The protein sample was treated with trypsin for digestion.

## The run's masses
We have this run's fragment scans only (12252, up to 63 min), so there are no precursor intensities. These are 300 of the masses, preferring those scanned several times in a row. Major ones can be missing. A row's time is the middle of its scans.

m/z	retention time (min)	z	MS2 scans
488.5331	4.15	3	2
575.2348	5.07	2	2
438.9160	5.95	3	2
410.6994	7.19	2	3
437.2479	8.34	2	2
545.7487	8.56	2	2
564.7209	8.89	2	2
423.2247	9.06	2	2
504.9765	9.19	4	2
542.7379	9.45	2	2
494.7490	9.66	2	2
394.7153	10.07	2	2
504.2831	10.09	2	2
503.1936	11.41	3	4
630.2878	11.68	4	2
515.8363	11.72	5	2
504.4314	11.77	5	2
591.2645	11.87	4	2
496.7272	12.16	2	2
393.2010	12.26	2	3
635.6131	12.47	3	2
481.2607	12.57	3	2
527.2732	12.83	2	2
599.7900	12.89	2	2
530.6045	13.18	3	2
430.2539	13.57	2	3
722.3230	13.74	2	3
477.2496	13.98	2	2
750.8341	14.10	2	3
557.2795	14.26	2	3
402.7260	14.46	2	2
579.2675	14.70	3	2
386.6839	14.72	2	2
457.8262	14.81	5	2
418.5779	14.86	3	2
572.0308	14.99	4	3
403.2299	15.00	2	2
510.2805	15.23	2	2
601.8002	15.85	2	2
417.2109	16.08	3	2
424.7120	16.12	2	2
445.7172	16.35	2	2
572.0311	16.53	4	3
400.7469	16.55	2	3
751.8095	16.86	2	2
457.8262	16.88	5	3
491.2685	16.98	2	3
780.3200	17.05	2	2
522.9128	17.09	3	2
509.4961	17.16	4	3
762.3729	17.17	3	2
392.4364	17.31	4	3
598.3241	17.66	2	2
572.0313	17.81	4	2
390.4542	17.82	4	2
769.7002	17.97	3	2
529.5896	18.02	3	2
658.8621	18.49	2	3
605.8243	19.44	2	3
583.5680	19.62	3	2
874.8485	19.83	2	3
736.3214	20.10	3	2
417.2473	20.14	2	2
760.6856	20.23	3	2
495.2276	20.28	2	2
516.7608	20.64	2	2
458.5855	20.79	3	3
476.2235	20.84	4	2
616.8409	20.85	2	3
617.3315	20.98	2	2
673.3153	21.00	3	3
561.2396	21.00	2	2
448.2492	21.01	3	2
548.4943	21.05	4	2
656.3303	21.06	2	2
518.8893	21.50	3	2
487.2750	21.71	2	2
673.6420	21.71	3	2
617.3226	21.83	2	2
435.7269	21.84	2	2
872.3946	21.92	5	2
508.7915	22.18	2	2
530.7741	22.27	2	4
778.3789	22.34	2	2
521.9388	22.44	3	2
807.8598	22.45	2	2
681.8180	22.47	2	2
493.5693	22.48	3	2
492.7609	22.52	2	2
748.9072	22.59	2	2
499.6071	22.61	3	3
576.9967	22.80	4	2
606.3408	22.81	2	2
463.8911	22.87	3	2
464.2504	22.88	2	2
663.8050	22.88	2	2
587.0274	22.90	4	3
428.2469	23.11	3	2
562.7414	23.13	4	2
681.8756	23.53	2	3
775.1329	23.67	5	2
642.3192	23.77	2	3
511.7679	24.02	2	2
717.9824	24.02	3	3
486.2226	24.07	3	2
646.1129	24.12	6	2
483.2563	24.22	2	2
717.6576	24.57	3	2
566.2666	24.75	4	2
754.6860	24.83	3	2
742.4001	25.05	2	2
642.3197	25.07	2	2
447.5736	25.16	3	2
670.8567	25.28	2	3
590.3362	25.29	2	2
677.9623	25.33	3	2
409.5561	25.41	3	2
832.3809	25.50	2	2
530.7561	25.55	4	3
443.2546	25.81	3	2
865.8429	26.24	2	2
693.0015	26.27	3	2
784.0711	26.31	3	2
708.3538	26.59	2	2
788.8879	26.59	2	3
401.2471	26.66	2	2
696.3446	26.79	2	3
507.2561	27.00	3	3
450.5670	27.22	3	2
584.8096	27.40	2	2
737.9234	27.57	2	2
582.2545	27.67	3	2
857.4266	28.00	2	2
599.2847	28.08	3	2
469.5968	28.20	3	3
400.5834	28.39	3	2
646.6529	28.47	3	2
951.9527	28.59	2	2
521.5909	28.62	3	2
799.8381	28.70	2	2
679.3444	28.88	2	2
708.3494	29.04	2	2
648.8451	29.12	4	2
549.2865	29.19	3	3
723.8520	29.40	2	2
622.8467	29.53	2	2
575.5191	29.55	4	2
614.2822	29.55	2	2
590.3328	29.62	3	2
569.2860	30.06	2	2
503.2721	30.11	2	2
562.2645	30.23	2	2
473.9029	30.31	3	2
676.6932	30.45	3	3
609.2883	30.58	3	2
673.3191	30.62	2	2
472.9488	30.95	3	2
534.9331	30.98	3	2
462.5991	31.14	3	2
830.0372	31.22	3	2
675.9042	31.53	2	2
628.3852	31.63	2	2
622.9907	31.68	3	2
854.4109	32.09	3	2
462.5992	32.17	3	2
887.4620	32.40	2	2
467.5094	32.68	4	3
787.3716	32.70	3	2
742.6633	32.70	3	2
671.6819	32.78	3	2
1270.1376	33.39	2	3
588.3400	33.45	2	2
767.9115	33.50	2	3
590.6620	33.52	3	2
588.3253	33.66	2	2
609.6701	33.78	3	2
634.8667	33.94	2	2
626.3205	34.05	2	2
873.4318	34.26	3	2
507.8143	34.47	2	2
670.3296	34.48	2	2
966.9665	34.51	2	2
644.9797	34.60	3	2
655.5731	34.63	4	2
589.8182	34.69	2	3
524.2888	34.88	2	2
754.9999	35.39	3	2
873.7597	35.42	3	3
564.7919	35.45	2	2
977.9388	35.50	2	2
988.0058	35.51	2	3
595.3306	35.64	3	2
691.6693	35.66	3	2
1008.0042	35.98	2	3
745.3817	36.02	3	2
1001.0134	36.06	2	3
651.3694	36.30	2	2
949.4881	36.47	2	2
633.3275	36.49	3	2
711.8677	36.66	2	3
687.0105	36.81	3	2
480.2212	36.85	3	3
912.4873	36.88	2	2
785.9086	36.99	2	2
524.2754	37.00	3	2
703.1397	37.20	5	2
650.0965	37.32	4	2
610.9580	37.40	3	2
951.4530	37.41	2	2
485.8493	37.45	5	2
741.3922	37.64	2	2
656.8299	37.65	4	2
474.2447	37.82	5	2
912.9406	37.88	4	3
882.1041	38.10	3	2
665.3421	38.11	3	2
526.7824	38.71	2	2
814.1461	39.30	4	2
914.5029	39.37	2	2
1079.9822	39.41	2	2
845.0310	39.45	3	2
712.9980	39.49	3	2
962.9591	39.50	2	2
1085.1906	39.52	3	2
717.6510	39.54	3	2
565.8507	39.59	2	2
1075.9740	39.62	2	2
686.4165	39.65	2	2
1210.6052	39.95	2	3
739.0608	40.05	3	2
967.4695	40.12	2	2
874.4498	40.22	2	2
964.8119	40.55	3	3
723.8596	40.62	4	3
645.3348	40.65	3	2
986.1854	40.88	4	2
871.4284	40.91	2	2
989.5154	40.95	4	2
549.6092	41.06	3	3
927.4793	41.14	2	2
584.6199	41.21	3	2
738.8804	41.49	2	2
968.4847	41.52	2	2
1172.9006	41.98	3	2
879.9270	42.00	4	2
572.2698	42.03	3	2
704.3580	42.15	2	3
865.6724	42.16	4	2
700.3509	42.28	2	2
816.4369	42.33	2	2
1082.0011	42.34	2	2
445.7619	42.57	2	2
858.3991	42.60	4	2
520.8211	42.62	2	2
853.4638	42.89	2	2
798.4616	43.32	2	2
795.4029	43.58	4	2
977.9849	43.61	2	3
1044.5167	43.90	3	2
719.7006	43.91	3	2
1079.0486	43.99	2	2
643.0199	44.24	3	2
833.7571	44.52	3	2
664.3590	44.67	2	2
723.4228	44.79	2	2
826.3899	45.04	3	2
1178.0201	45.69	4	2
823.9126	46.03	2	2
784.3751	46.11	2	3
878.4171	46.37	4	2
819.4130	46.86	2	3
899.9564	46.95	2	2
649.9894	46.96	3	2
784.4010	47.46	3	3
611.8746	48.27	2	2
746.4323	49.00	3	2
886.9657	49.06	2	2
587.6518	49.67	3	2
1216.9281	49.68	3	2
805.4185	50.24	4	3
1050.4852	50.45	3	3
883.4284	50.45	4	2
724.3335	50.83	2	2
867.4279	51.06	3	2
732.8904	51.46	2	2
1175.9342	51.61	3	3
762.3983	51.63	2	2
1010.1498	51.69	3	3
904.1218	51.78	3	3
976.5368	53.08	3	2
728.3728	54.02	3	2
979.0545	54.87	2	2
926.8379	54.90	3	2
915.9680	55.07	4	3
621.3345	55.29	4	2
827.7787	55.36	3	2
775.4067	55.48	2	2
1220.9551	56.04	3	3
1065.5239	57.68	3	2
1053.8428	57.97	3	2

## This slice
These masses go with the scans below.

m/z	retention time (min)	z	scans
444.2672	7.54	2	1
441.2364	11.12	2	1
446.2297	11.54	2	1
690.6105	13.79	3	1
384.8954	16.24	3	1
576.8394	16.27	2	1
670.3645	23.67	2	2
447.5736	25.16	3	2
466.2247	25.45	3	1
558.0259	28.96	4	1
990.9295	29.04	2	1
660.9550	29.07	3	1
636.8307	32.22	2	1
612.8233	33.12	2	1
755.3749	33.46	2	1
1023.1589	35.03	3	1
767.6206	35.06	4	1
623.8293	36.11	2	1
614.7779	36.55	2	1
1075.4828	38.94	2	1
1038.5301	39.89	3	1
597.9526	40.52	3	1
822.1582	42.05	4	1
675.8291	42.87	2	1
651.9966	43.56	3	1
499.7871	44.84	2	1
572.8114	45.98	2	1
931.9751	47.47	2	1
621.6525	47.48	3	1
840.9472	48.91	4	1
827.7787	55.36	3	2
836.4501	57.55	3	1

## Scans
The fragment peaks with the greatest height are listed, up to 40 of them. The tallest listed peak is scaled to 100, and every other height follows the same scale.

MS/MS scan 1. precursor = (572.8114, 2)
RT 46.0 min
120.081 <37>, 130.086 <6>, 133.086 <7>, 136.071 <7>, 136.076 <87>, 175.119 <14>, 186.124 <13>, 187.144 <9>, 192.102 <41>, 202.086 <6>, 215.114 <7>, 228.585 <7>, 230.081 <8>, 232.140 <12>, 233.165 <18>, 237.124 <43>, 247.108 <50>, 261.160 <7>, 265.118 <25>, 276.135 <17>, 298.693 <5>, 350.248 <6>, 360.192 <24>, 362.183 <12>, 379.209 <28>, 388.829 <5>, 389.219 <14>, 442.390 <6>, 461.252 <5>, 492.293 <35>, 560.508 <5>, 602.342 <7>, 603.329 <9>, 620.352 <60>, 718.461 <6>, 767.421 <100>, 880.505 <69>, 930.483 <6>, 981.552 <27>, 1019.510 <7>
Matched peaks:
175.119: y1
232.140: y2
379.209: y3
492.293: y4
620.352: y5
767.421: y6
880.505: y7
981.552: y8
265.118: b2
215.114: y2-NH3
362.183: y3-NH3
603.329: y5-NH3
247.108: b2-H2O
360.192: b3-H2O
237.124: a2
233.165: LF-CO internal
261.160: LF internal
276.135: FQ internal
389.219: LFQ internal
120.081: F immonium
136.076: Y immonium
Putative peptide: YTLFQIFGR
Chance of being right: 99%

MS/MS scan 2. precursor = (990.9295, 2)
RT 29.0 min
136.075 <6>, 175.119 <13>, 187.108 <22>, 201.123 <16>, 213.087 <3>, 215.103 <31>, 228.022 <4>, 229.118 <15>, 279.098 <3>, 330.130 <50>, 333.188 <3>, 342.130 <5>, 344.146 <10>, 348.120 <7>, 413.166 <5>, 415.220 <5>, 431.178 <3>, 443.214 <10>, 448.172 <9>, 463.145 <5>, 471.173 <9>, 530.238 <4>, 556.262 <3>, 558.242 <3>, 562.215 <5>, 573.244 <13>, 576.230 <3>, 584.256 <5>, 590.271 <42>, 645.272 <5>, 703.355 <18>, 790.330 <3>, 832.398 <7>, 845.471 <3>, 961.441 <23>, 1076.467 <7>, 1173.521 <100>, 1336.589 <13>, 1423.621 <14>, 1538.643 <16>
Matched peaks:
175.119: y1
333.188: y3
590.271: y5
703.355: y6
832.398: y7
961.441: y8
1076.467: y9
1173.521: y10
1336.589: y11
1423.621: y12
1538.643: y13
215.103: b2
330.130: b3
443.214: b4
558.242: b5
645.272: b6
573.244: y5-NH3
790.330: b7-H2O
187.108: a2
415.220: a4
201.123: DI-CO internal
213.087: PD internal
229.118: DI internal
342.130: PDE internal
344.146: DID internal
431.178: DIDS internal
471.173: PDEE internal
584.256: PDEEL internal
136.075: Y immonium
Putative peptide: DVDIDSYPDEELPC[Carbamidomethyl]SAR
Chance of being right: 99%

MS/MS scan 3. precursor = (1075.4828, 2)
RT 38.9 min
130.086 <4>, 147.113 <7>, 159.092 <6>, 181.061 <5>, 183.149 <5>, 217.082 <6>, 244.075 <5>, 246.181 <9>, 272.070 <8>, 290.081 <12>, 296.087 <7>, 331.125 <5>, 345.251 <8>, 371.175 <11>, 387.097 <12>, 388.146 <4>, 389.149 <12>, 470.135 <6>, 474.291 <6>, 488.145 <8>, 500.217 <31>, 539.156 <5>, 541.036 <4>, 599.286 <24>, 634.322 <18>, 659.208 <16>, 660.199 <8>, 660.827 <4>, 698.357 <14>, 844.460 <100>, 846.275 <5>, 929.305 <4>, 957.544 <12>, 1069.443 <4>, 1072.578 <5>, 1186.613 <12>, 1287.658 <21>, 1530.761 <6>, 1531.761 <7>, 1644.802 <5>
Matched peaks:
147.113: y1
246.181: y2
345.251: y3
474.291: y4
634.322: y5
844.460: y7
957.544: y8
1072.578: y9
1186.613: y10
1287.658: y11
1530.761: y13
1644.802: y14
290.081: b2
130.086: y1-NH3
272.070: b2-H2O
387.097: b3-H2O
488.145: b4-H2O
659.208: b6-H2O
660.199: b6-NH3
846.275: b7-NH3
217.082: DT internal
331.125: DTN internal
371.175: PIC[Carbamidomethyl] internal
388.146: DTNG internal
389.149: C[Carbamidomethyl]EV internal
500.217: PIC[Carbamidomethyl]E internal
599.286: PIC[Carbamidomethyl]EV internal
698.357: PIC[Carbamidomethyl]EVV internal
159.092: W immonium
1531.761: y13 13C
Putative peptide: EC[Carbamidomethyl]DTNGWTNDIPIC[Carbamidomethyl]EVVK
Chance of being right: 99%

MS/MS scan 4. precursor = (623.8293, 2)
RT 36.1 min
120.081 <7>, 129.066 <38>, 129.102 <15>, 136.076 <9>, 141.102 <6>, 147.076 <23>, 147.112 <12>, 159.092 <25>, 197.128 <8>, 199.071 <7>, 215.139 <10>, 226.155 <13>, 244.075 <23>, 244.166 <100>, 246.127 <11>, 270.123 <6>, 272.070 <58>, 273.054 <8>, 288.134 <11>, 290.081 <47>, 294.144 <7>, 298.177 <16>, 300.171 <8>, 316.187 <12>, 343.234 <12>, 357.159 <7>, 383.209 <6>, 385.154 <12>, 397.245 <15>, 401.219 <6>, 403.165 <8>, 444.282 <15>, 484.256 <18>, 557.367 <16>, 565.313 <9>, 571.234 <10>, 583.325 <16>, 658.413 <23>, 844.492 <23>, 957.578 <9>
Matched peaks:
147.112: y1
244.166: y2
343.234: y3
444.282: y4
557.367: y5
658.413: y6
844.492: y7
957.578: y8
290.081: b2
403.165: b3
129.102: y1-H2O
226.155: y2-H2O
272.070: b2-H2O
385.154: b3-H2O
571.234: b4-H2O
197.128: VP internal
215.139: TI internal
270.123: WT-H2O internal
288.134: WT internal
298.177: TVP internal
300.171: IW internal
316.187: TIT internal
383.209: IWT-H2O internal
401.219: IWT internal
159.092: W immonium
Putative peptide: EC[Carbamidomethyl]IWTITVPK
Chance of being right: 99%

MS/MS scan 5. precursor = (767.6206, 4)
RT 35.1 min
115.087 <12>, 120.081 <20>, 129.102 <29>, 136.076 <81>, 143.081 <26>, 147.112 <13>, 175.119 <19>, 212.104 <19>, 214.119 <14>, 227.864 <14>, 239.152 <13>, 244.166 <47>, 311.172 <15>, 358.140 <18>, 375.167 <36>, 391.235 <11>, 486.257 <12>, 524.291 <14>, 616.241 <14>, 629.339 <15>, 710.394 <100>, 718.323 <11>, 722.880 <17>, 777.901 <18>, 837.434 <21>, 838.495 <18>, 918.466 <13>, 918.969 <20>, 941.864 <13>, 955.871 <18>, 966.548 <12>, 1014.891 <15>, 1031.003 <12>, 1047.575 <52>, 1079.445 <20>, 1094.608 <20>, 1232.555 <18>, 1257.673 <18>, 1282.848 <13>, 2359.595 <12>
Matched peaks:
175.119: y1
710.394: y7
838.495: y8
966.548: y9
1094.608: y10
1257.673: y11
629.339: y11++
918.466: y15++
375.167: b3
1232.555: b11
777.901: y13-NH3++
616.241: b6-H2O
136.076: Y immonium
918.969: y15++ 13C
Putative peptide: ITC[Carbamidomethyl]SGDLLDEQYTQWYQQKPGQGPVR
Chance of being right: 90%

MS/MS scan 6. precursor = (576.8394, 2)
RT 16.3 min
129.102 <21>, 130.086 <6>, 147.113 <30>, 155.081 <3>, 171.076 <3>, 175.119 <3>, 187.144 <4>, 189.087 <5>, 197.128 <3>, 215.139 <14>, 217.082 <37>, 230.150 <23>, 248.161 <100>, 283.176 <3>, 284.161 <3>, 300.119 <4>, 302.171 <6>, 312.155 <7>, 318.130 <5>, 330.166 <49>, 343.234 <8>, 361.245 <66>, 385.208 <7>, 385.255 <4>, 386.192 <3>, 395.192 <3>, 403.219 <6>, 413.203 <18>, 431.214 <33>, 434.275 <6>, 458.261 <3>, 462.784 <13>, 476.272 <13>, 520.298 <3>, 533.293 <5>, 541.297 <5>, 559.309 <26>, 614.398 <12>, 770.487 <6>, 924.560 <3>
Matched peaks:
175.119: y1
385.255: y3
614.398: y5
770.487: y7
434.275: y8++
924.560: y9
462.784: y9++
520.298: y10++
Putative peptide: LDGPGVTKPLR
Chance of being right: 90%

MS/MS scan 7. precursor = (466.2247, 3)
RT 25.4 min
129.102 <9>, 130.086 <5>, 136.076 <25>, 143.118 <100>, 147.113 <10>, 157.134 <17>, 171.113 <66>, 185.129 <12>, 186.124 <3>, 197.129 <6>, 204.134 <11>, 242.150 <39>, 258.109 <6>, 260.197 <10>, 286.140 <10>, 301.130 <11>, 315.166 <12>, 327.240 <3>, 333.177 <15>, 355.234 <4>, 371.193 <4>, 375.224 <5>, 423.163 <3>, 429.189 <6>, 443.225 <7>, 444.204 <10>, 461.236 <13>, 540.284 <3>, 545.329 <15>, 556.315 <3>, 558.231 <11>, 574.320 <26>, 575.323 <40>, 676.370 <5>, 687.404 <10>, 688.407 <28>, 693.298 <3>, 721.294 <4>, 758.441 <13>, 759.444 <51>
Matched peaks:
147.113: y1
260.197: y2
375.224: y3
545.329: y5
676.370: y6
301.130: b2
429.189: b3
558.231: b4
721.294: b5
129.102: y1-H2O
130.086: y1-NH3
693.298: a5
136.076: Y immonium
Putative peptide: YHQEYMGLDLK
Chance of being right: 99%
Probably co-isolated: GLALLQEGK [z=2] - b2 171.113, y2 204.134, b3 242.150, y3 333.177, b4 355.234, y4 461.236, y5 574.320, y6 687.404, y7 758.441

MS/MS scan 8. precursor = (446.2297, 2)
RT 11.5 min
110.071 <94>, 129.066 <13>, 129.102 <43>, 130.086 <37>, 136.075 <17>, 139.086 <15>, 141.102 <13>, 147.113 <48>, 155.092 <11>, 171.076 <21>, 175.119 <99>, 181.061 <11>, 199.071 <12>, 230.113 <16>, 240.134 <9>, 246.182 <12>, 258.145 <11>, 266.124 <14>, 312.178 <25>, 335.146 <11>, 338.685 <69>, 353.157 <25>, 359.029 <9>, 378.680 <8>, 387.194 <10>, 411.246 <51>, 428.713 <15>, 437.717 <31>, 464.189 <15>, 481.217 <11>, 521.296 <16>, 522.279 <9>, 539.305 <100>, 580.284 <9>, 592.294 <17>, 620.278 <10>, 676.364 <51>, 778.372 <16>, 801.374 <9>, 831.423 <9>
Matched peaks:
175.119: y1
312.178: y2
411.246: y3
539.305: y4
676.364: y5
338.685: y5++
353.157: b3
481.217: b4
580.284: b5
521.296: y4-H2O
522.279: y4-NH3
387.194: y6-NH3++
199.071: b2-NH3
335.146: b3-H2O
464.189: b4-NH3
437.717: parent-NH3++
266.124: HQ internal
110.071: H immonium
Putative peptide: TNHQVHR
Chance of being right: 99%

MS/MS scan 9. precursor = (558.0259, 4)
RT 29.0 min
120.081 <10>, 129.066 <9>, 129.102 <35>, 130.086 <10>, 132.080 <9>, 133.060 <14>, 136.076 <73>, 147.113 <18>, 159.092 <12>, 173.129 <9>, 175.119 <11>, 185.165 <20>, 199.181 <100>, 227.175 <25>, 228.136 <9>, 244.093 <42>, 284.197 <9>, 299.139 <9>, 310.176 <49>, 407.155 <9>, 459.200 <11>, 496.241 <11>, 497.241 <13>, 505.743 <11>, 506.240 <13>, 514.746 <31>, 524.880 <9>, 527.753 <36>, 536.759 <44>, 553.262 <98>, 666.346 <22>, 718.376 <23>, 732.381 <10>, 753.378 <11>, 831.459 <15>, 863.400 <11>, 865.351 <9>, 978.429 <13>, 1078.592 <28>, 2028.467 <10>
Matched peaks:
147.113: y1
310.176: y2
496.241: y4
553.262: y5
666.346: y6
753.378: y7
227.175: b2
129.102: y1-H2O
130.086: y1-NH3
199.181: a2
228.136: LGG internal
244.093: DQ internal
407.155: DQY internal
459.200: YGTH internal
136.076: Y immonium
Putative peptide: LIDQYGTHYLQSGSLGGEYK
Chance of being right: 90%

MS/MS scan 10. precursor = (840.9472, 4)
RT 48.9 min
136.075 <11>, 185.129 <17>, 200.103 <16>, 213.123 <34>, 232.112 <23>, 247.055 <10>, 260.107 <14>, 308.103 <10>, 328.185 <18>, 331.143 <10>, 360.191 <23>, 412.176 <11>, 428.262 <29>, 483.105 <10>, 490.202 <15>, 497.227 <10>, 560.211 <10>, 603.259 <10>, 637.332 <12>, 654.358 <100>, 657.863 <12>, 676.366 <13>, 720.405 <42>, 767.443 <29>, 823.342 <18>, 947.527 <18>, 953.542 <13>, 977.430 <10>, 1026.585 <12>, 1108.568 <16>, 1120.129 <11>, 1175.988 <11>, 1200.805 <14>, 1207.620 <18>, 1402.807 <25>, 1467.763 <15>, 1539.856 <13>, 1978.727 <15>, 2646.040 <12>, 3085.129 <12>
Matched peaks:
428.262: y4
654.358: y6
767.443: y7
953.542: y9
1402.807: y14
1539.856: y15
1026.585: y20++
260.107: b2
331.143: b3
603.259: b6
823.342: b8
637.332: y6-NH3
232.112: a2
200.103: AQ internal
136.075: Y immonium
Putative peptide: C[Carbamidomethyl]VASNAYGVAQSVVNLSVHGPPVVSVLPEGPVR isolated at M+2
Chance of being right: 90%

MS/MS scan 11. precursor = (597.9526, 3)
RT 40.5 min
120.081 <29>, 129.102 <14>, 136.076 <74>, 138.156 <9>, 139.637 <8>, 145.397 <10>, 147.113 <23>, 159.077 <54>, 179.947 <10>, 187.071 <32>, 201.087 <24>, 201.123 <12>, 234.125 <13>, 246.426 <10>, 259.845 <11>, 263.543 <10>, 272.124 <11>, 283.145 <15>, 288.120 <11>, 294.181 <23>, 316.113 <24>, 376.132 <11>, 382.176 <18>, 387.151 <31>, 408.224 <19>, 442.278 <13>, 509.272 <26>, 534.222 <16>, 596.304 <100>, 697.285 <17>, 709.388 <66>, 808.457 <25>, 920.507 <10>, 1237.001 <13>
Matched peaks:
147.113: y1
294.181: y2
408.224: y3
509.272: y4
596.304: y5
709.388: y6
808.457: y7
187.071: b2
316.113: b3
387.151: b4
534.222: b5
697.285: b6
129.102: y1-H2O
159.077: a2
288.120: a3
201.087: AE internal
201.123: LS internal
272.124: AEA internal
382.176: AFY internal
120.081: F immonium
136.076: Y immonium
Putative peptide: DAEAFYASEVLSTNFK
Chance of being right: 99%

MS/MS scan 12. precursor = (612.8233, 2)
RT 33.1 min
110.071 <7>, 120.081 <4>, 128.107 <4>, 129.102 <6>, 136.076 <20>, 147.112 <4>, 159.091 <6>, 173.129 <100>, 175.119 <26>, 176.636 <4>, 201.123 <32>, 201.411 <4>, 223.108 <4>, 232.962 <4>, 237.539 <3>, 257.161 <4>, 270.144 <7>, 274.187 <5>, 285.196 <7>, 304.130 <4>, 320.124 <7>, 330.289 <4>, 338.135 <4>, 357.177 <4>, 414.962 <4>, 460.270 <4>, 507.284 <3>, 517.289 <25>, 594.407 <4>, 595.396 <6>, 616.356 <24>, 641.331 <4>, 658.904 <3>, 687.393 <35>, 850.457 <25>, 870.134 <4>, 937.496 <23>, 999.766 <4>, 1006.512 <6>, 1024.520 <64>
Matched peaks:
175.119: y1
274.187: y2
460.270: y3
517.289: y4
616.356: y5
687.393: y6
850.457: y7
937.496: y8
1024.520: y9
201.123: b2
257.161: y2-NH3
1006.512: y9-H2O
270.144: b3-H2O
357.177: b4-H2O
173.129: a2
320.124: SSY-H2O internal
338.135: SSY internal
136.076: Y immonium
159.091: W immonium
Putative peptide: SLSSYAVGWVR
Chance of being right: 99%

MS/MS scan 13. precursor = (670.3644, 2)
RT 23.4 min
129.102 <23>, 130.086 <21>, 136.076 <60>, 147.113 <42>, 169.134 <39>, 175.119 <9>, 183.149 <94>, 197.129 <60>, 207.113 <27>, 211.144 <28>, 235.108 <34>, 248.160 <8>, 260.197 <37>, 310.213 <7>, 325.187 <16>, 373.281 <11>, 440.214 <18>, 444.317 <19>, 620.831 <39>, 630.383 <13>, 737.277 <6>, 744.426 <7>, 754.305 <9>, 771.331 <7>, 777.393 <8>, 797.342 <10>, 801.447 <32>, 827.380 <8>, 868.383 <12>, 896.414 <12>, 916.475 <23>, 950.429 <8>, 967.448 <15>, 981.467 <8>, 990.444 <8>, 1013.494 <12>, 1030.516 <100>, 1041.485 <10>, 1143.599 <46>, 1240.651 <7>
Matched peaks:
147.113: y1
260.197: y2
373.281: y3
444.317: y4
630.383: y6
744.426: y7
801.447: y8
916.475: y9
1030.516: y10
1143.599: y11
1240.651: y12
620.831: y12++
197.129: b2
310.213: b3
896.414: b9
967.448: b10
129.102: y1-H2O
130.086: y1-NH3
1013.494: y10-NH3
950.429: b10-NH3
169.134: a2
183.149: PI-CO internal
211.144: PI internal
325.187: PIN internal
440.214: PIND internal
Putative peptide: VPINDGNGEAILK
Chance of being right: 99%

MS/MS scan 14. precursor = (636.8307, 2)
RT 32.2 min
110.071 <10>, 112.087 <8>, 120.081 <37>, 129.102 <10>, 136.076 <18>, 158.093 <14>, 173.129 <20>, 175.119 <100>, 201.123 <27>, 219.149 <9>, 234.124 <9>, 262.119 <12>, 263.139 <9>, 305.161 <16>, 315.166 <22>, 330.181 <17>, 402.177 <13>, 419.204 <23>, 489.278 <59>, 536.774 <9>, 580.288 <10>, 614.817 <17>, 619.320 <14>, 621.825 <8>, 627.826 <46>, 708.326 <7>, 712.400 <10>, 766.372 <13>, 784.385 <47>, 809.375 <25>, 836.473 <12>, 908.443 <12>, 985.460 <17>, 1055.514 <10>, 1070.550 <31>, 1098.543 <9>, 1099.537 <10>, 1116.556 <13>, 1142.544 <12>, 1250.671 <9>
Matched peaks:
175.119: y1
489.278: y4
536.774: y9++
580.288: y10++
201.123: b2
784.385: b7
985.460: b9
1098.543: b10
158.093: y1-NH3
708.326: y6-NH3
809.375: y7-NH3
908.443: y8-NH3
1055.514: y9-NH3
1142.544: y10-NH3
330.181: b3-H2O
766.372: b7-H2O
173.129: a2
1070.550: a10
627.826: parent-H2O++
315.166: SNL internal
112.087: R-NH3 immonium
120.081: F immonium
Putative peptide: LSFVTVDSNLR with a sodium ion in place of a proton (+21.982 Da) (unlocalised)
Chance of being right: 90%

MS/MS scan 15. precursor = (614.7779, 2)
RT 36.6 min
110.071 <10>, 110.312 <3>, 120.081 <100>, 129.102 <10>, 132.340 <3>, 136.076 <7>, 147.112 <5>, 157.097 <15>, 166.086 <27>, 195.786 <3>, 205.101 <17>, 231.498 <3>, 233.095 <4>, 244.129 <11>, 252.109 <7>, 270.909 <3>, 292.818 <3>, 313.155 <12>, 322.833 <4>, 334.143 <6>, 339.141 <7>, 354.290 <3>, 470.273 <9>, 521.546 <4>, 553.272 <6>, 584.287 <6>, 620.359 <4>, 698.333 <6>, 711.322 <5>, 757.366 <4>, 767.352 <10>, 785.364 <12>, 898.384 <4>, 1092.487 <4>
Matched peaks:
166.086: y1
313.155: y2
233.095: b2
334.143: b3
584.287: b5
698.333: b6
785.364: b7
767.352: b7-H2O
898.384: b8-H2O
205.101: a2
757.366: a7
252.109: HN internal
339.141: HNS internal
110.071: H immonium
120.081: F immonium
Putative peptide: TMTIHNSMFF
Chance of being right: 99%

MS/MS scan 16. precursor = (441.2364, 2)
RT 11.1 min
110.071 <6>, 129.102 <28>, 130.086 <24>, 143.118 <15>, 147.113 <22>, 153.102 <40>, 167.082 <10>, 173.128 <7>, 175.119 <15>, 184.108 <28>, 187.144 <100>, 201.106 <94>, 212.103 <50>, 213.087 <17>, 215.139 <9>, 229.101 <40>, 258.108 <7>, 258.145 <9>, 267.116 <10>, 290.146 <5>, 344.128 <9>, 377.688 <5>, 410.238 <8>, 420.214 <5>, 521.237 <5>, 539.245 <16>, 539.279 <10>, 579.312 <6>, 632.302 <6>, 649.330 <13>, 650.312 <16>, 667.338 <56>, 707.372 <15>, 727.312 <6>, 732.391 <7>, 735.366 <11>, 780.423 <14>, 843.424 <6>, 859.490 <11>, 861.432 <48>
Matched peaks: nothing assigned
Putative peptide: unknown

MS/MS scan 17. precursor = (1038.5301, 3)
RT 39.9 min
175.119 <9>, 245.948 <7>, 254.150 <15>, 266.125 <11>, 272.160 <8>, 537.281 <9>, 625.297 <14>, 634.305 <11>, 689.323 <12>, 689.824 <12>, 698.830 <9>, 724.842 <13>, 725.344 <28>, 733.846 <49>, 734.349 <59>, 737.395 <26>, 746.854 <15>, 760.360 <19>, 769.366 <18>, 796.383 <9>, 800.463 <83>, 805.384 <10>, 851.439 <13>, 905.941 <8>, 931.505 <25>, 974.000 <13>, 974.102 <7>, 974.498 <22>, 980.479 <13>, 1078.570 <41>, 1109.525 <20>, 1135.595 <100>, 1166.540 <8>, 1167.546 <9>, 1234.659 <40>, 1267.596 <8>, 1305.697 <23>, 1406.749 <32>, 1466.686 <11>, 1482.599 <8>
Matched peaks:
175.119: y1
800.463: y7
931.505: y8
1078.570: y9
1135.595: y10
1234.659: y11
1305.697: y12
1406.749: y13
266.125: b2
537.281: b5
737.395: b7
851.439: b8
980.479: b9
1109.525: b10
1166.540: b11
1267.596: b12
634.305: b12++
1466.686: b14
733.846: b14++
769.366: b15++
625.297: b12-H2O++
689.323: b13-H2O++
724.842: b14-H2O++
760.360: b15-H2O++
254.150: GTI-H2O internal
272.160: GTI internal
689.824: b13-H2O++ 13C
734.349: b14++ 13C
1167.546: b11 13C
Putative peptide: HQGTITVNEEGTQAAAVTAVGFMPLSTQVR
Chance of being right: 99%

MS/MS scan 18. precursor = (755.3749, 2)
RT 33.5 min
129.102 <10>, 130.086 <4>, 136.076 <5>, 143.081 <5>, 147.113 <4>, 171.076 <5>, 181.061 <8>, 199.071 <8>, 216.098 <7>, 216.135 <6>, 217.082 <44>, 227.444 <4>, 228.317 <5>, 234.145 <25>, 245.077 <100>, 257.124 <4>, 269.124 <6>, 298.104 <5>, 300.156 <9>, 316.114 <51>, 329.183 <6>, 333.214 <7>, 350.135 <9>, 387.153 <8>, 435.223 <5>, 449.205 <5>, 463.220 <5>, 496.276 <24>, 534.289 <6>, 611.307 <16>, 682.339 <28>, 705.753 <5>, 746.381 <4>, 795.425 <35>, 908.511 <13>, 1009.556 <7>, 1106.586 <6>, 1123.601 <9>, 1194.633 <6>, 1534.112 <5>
Matched peaks:
147.113: y1
234.145: y2
333.214: y3
496.276: y4
611.307: y5
682.339: y6
795.425: y7
908.511: y8
1009.556: y9
1123.601: y10
1194.633: y11
245.077: b2
316.114: b3
387.153: b4
129.102: y1-H2O
130.086: y1-NH3
216.135: y2-H2O
298.104: b3-H2O
217.082: a2
143.081: AA internal
216.098: NT internal
257.124: AAN internal
300.156: LAD internal
329.183: NTL internal
350.135: ADY internal
449.205: ADYV internal
463.220: LADY internal
136.076: Y immonium
Putative peptide: DEAANTLLADYVSK
Chance of being right: 99%

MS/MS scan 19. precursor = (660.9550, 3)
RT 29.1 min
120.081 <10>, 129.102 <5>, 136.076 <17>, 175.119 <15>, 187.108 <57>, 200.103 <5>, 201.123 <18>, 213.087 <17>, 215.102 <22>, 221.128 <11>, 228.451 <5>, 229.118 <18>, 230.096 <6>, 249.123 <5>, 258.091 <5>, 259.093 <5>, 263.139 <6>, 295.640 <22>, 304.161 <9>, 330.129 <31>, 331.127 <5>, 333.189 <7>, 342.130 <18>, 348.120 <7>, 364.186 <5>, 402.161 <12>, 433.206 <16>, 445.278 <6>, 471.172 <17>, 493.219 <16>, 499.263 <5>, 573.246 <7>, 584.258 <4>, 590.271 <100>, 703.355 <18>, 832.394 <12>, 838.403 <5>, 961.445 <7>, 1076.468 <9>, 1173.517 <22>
Same neutral mass as scan 2, in a different charge state and at about the same time. Recurring here: that scan's y1, y3, y5, y6, y7, y8, y9 and y10.
Matched peaks:
175.119: y1
333.189: y3
493.219: y4
590.271: y5
295.640: y5++
703.355: y6
832.394: y7
961.445: y8
1076.468: y9
1173.517: y10
215.102: b2
330.129: b3
573.246: y5-NH3
187.108: a2
201.123: DI-CO internal
213.087: PD internal
229.118: DI internal
230.096: PC[Carbamidomethyl]-CO internal
258.091: PC[Carbamidomethyl] internal
259.093: EE internal
342.130: PDE internal
471.172: PDEE internal
584.258: PDEEL internal
136.076: Y immonium
Putative peptide: DVDIDSYPDEELPC[Carbamidomethyl]SAR
Chance of being right: 99%

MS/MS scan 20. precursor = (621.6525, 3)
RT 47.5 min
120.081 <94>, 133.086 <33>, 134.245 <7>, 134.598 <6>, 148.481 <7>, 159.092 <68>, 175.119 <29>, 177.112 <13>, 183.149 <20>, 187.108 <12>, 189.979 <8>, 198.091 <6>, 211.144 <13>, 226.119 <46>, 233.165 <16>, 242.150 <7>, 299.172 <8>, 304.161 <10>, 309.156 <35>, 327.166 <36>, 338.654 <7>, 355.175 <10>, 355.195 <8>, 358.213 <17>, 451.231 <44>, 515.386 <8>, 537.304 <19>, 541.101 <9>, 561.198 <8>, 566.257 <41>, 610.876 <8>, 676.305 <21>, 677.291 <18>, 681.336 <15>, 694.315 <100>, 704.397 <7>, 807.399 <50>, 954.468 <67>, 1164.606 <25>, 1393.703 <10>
Matched peaks:
175.119: y1
304.161: y2
451.231: y3
226.119: y3++
566.257: y4
694.315: y5
807.399: y6
954.468: y7
1164.606: y9
1393.703: y11
187.108: b2
676.305: y5-H2O
677.291: y5-NH3
338.654: y5-H2O++
355.175: b3-H2O
681.336: b6-H2O
183.149: PI-CO internal
211.144: PI internal
242.150: IQ internal
309.156: PQT-H2O internal
327.166: PQT internal
358.213: PIF internal
537.304: PQTPI internal
120.081: F immonium
159.092: W immonium
Putative peptide: VSWPQTPIFIQDFER
Chance of being right: 99%

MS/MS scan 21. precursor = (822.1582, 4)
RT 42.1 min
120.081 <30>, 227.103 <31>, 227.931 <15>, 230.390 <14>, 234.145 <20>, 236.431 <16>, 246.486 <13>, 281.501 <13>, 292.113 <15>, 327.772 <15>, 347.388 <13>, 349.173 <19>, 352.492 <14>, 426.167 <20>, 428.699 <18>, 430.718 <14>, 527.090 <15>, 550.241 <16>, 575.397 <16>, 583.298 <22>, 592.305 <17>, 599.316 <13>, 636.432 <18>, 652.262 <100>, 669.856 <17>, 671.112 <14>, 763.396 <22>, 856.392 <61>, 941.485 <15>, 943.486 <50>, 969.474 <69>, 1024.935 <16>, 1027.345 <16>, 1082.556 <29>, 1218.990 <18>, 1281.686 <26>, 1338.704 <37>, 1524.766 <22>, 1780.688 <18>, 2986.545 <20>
Matched peaks:
234.145: y2
349.173: y3
599.316: y5
943.486: y9
1281.686: y12
1338.704: y13
669.856: y13++
1524.766: y14
583.298: b6
856.392: b9
428.699: b9++
969.474: b10
1082.556: b11
592.305: b12++
941.485: a10
120.081: F immonium
Putative peptide: RGNSPASEGLLTFDASSAWGPQISASVHLDSK
Chance of being right: 90%

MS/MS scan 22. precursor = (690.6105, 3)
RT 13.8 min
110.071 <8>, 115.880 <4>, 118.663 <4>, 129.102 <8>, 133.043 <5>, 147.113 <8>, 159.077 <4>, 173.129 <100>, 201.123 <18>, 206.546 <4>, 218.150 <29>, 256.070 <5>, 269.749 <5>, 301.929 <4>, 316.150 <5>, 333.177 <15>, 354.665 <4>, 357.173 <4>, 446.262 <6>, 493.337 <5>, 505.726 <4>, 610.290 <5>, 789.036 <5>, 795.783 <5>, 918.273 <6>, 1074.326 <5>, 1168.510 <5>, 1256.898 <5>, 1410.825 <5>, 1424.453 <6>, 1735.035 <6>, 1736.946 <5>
Matched peaks:
147.113: y1
218.150: y2
333.177: y3
446.262: y4
1168.510: y11
201.123: b2
316.150: b3
129.102: y1-H2O
173.129: a2
110.071: H immonium
133.043: C(cam) immonium
Putative peptide: SLDEC[Carbamidomethyl]C[Carbamidomethyl]HSESSTAC[Carbamidomethyl]LN[Deamidated]AK
Chance of being right: 90%

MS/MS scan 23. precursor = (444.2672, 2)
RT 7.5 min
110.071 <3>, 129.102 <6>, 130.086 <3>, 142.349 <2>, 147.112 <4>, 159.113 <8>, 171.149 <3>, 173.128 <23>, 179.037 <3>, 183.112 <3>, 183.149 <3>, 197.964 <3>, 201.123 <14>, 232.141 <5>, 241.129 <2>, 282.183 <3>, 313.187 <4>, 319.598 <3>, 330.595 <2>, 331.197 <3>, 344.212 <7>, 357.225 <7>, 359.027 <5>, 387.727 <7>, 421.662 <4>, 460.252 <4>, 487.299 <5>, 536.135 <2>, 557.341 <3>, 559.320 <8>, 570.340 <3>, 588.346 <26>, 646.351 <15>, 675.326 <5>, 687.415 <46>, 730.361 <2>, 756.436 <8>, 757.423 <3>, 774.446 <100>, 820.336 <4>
Matched peaks:
147.112: y1
331.197: y3
487.299: y4
588.346: y5
687.415: y6
344.212: y6++
774.446: y7
387.727: y7++
201.123: b2
557.341: b5
129.102: y1-H2O
130.086: y1-NH3
313.187: y3-H2O
570.340: y5-H2O
756.436: y7-H2O
757.423: y7-NH3
183.112: b2-H2O
282.183: b3-H2O
173.128: a2
357.225: VTR internal
Putative peptide: ISVTRPSK
Chance of being right: 99%

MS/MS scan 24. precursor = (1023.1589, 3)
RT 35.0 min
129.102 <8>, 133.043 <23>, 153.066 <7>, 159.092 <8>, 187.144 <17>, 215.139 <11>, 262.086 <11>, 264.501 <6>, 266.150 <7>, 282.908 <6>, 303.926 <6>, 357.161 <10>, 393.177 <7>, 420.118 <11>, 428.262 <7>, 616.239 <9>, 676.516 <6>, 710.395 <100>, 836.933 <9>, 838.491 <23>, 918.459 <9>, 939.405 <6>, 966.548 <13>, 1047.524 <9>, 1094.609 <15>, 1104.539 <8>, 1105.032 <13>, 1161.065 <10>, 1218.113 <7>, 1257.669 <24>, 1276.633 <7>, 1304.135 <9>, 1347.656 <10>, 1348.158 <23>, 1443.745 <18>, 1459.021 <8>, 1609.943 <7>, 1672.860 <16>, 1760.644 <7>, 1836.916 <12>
The same neutral mass as scan 5, in a different charge state and at about the same time. Shared peaks include that scan's y7, y8, y9, y10, y11 and y15++.
Matched peaks:
428.262: y4
710.395: y7
838.491: y8
966.548: y9
1094.609: y10
1257.669: y11
1443.745: y12
1672.860: y14
836.933: y14++
918.459: y15++
1161.065: y19++
215.139: b2
357.161: b3-H2O
616.239: b6-H2O
187.144: a2
262.086: TC[Carbamidomethyl] internal
393.177: QYT internal
420.118: C[Carbamidomethyl]SGD internal
133.043: C(cam) immonium
159.092: W immonium
Putative peptide: ITC[Carbamidomethyl]SGDLLDEQYTQWYQQKPGQGPVR
Chance of being right: 90%

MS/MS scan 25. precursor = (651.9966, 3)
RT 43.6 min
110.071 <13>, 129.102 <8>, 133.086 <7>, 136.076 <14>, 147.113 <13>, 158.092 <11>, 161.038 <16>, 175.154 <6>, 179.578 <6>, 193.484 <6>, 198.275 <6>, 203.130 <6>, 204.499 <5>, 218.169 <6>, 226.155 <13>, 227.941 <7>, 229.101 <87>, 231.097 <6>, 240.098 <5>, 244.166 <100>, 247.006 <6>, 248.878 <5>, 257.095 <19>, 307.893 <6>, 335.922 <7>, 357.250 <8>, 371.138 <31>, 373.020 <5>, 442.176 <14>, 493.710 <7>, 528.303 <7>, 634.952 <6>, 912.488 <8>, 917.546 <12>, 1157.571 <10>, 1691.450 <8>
Matched peaks:
147.113: y1
244.166: y2
357.250: y3
917.546: y8
257.095: b2
371.138: b3
442.176: b4
129.102: y1-H2O
226.155: y2-H2O
229.101: a2
110.071: H immonium
136.076: Y immonium
Putative peptide: C[Pyro-carbamidomethyl]INAEDITHNGIIYIPK
Chance of being right: 40%

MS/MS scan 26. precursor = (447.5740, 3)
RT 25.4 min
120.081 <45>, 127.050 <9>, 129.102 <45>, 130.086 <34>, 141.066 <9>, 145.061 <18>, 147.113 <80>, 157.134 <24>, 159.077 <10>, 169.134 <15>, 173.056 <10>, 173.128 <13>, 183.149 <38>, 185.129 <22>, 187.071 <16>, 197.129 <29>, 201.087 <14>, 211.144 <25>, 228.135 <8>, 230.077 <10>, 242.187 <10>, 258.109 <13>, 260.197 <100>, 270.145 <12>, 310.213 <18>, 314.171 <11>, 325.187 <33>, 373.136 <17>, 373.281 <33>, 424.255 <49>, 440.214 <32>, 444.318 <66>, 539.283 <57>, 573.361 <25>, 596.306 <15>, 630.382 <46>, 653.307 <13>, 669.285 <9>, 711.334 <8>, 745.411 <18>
Compared with scan 13, this peptide measures about 0.99 Da heavier. Recurring here: scan 13's b2, b3, y1, y2, y3, y4 and y6. Moved by the same mass: scan 13's y7 to 745.411.
Matched peaks:
147.113: y1
260.197: y2
373.281: y3
444.318: y4
573.361: y5
630.382: y6
745.411: y7
197.129: b2
310.213: b3
424.255: b4
539.283: b5
596.306: b6
711.334: b7
129.102: y1-H2O
130.086: y1-NH3
242.187: y2-H2O
169.134: a2
145.061: DG-CO internal
157.134: AI-CO internal
159.077: GE-CO internal
173.056: DG internal
183.149: PI-CO internal
185.129: AI internal
187.071: GE internal
201.087: EA internal
211.144: PI internal
228.135: IN internal
230.077: ND internal
258.109: GEA internal
314.171: EAI internal
325.187: PIN internal
373.136: N[Deamidated]GEA internal
440.214: PIND internal
Putative peptide: VPINDGN[Deamidated]GEAILK
Chance of being right: 95%

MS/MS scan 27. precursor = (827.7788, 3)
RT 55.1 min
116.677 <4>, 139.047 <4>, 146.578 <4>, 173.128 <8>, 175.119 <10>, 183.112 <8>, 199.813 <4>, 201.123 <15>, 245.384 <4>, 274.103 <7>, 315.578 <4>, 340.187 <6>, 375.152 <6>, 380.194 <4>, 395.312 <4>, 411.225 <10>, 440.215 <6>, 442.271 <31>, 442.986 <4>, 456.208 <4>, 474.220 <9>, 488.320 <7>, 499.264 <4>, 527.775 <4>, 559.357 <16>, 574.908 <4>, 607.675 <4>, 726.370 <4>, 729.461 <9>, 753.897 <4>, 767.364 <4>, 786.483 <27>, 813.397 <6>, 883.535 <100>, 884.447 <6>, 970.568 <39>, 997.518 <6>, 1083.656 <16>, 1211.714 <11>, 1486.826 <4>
Matched peaks:
175.119: y1
488.320: y4
559.357: y5
729.461: y7
786.483: y8
883.535: y9
442.271: y9++
970.568: y10
1083.656: y11
1211.714: y13
201.123: b2
474.220: b5
813.397: b8
997.518: b10
183.112: b2-H2O
456.208: b5-H2O
173.128: a2
274.103: ASD internal
340.187: PLE internal
375.152: TASD internal
411.225: PLEA internal
Putative peptide: VTASDPLEALGSEGALSPGGLASLLR
Chance of being right: 99%

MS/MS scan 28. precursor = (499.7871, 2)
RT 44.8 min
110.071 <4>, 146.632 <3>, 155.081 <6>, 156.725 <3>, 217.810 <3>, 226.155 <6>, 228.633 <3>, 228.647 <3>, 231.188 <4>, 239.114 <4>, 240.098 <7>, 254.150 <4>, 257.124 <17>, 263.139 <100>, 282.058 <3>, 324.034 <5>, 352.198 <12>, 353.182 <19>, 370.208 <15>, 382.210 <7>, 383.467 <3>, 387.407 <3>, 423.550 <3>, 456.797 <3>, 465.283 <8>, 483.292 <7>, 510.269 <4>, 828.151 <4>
Matched peaks:
263.139: y2
257.124: b2
370.208: b3
483.292: b4
239.114: b2-H2O
240.098: b2-NH3
352.198: b3-H2O
353.182: b3-NH3
465.283: b4-H2O
155.081: PG internal
254.150: PGV internal
Putative peptide: QQLIPGVPF
Chance of being right: 98%

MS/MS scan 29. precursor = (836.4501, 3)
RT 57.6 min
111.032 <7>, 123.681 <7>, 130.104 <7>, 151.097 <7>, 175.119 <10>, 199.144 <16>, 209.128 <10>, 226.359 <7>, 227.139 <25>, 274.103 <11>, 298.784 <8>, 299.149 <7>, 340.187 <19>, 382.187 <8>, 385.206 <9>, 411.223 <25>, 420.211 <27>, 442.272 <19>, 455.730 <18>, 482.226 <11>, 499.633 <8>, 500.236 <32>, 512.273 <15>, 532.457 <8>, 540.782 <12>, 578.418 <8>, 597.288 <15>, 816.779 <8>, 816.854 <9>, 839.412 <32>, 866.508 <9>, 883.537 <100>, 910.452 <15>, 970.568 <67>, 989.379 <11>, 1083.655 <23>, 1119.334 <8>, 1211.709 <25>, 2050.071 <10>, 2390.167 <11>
Matched peaks:
175.119: y1
883.537: y9
442.272: y9++
970.568: y10
1083.655: y11
1211.709: y13
227.139: b2
385.206: b4
500.236: b5
597.288: b6
839.412: b8
910.452: b9
866.508: y9-NH3
209.128: b2-H2O
482.226: b5-H2O
199.144: a2
274.103: ASD internal
340.187: PLE internal
411.223: PLEA internal
Putative peptide: [Delta:H(2)C(2)]-VTASDPLEALGSEGALSPGGLASLLR
Chance of being right: 40%

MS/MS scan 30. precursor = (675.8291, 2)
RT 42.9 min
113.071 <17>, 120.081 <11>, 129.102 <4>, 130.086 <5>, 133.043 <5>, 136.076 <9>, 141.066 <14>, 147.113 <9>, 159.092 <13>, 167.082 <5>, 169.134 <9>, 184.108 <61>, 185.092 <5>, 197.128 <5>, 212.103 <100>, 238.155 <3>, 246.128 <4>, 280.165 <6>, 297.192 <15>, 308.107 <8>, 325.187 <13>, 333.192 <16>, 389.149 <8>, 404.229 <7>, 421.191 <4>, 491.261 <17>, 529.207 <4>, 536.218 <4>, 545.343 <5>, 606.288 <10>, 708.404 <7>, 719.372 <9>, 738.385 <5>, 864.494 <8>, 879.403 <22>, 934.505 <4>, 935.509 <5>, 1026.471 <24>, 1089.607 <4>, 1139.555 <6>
Matched peaks:
147.113: y1
333.192: y2
404.229: y3
491.261: y4
606.288: y5
719.372: y6
879.403: y7
1026.471: y8
1139.555: y9
141.066: b1
212.103: b2
325.187: b3
129.102: y1-H2O
130.086: y1-NH3
113.071: a1
184.108: a2
297.192: a3
308.107: FC[Carbamidomethyl] internal
389.149: C[Carbamidomethyl]LD internal
421.191: LFC[Carbamidomethyl] internal
536.218: FC[Carbamidomethyl]LD internal
120.081: F immonium
133.043: C(cam) immonium
159.092: W immonium
Putative peptide: [Delta:H(2)C(2)]-NALFC[Carbamidomethyl]LDSAWK
Chance of being right: 90%

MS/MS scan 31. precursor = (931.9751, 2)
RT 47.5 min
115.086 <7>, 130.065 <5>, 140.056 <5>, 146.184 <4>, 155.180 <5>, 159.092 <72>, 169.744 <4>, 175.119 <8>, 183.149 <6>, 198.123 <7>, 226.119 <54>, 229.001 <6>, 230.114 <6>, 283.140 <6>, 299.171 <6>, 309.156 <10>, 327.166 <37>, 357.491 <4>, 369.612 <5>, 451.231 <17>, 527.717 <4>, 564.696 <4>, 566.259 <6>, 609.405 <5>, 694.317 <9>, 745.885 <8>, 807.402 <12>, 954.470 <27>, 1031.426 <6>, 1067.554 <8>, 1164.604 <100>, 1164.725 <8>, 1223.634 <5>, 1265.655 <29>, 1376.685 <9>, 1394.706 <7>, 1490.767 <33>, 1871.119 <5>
Same neutral mass as scan 20, at another charge and at about the same time. Recurring here: that scan's y1, y3, y4, y5, y6, y7 and y9.
Matched peaks:
175.119: y1
451.231: y3
566.259: y4
694.317: y5
807.402: y6
954.470: y7
1067.554: y8
1164.604: y9
1265.655: y10
1490.767: y12
745.885: y12++
1376.685: y11-NH3
1394.706: b12-H2O
198.123: PQ-CO internal
226.119: PQ internal
230.114: QT internal
309.156: PQT-H2O internal
327.166: PQT internal
159.092: W immonium
Putative peptide: VSWPQTPIFIQDFER
Chance of being right: 99%

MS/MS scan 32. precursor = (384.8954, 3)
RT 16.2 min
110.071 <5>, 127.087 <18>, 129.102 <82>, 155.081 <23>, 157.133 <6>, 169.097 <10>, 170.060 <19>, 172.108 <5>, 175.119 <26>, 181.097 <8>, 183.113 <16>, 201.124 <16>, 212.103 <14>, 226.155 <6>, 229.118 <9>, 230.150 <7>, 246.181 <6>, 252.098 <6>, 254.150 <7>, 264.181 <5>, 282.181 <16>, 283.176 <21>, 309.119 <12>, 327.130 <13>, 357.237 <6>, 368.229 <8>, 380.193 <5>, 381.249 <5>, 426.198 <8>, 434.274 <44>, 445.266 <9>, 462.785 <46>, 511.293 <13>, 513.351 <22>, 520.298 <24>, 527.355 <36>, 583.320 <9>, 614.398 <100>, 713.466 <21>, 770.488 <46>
Same neutral mass as scan 6, at another charge and at about the same time. Shared peaks include that scan's y1, y5, y7, y8++, y9++ and y10++.
Matched peaks:
175.119: y1
513.351: y4
614.398: y5
713.466: y6
357.237: y6++
770.488: y7
434.274: y8++
462.785: y9++
520.298: y10++
229.118: b2
368.229: y3-NH3
511.293: y10-H2O++
201.124: a2
127.087: GP-CO internal
155.081: GP internal
212.103: GPG internal
226.155: KP internal
230.150: TK internal
254.150: PGV internal
327.130: DGPG internal
Putative peptide: LDGPGVTKPLR
Chance of being right: 99%

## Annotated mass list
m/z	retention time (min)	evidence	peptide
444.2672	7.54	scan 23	ISVTRPSK
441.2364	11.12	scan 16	unassigned
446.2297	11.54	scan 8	TNHQVHR
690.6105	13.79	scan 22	SLDEC[Carbamidomethyl]C[Carbamidomethyl]HSESSTAC[Carbamidomethyl]LN[Deamidated]AK
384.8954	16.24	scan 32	LDGPGVTKPLR
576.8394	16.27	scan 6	LDGPGVTKPLR
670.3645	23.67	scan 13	VPINDGNGEAILK
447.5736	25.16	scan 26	VPINDGN[Deamidated]GEAILK
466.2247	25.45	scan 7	YHQEYMGLDLK
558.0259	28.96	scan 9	LIDQYGTHYLQSGSLGGEYK
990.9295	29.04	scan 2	DVDIDSYPDEELPC[Carbamidomethyl]SAR
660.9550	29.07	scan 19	DVDIDSYPDEELPC[Carbamidomethyl]SAR
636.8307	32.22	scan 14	LSFVTVDSNLR and a sodium ion in place of a proton (+21.982 Da), position not fixed by the fragments
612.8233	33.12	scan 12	SLSSYAVGWVR
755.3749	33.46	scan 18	DEAANTLLADYVSK
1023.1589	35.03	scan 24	ITC[Carbamidomethyl]SGDLLDEQYTQWYQQKPGQGPVR
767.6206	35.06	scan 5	ITC[Carbamidomethyl]SGDLLDEQYTQWYQQKPGQGPVR
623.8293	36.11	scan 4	EC[Carbamidomethyl]IWTITVPK
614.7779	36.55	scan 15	TMTIHNSMFF
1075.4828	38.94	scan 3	EC[Carbamidomethyl]DTNGWTNDIPIC[Carbamidomethyl]EVVK
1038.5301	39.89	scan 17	HQGTITVNEEGTQAAAVTAVGFMPLSTQVR
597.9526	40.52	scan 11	DAEAFYASEVLSTNFK
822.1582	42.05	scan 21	RGNSPASEGLLTFDASSAWGPQISASVHLDSK
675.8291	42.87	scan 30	[Delta:H(2)C(2)]-NALFC[Carbamidomethyl]LDSAWK
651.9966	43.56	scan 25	C[Pyro-carbamidomethyl]INAEDITHNGIIYIPK (only a guess)
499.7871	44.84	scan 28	QQLIPGVPF
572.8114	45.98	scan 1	YTLFQIFGR
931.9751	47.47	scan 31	VSWPQTPIFIQDFER
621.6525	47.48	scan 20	VSWPQTPIFIQDFER
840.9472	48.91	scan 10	C[Carbamidomethyl]VASNAYGVAQSVVNLSVHGPPVVSVLPEGPVR isolated at M+2
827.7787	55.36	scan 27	VTASDPLEALGSEGALSPGGLASLLR
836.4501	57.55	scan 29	[Delta:H(2)C(2)]-VTASDPLEALGSEGALSPGGLASLLR (only a guess)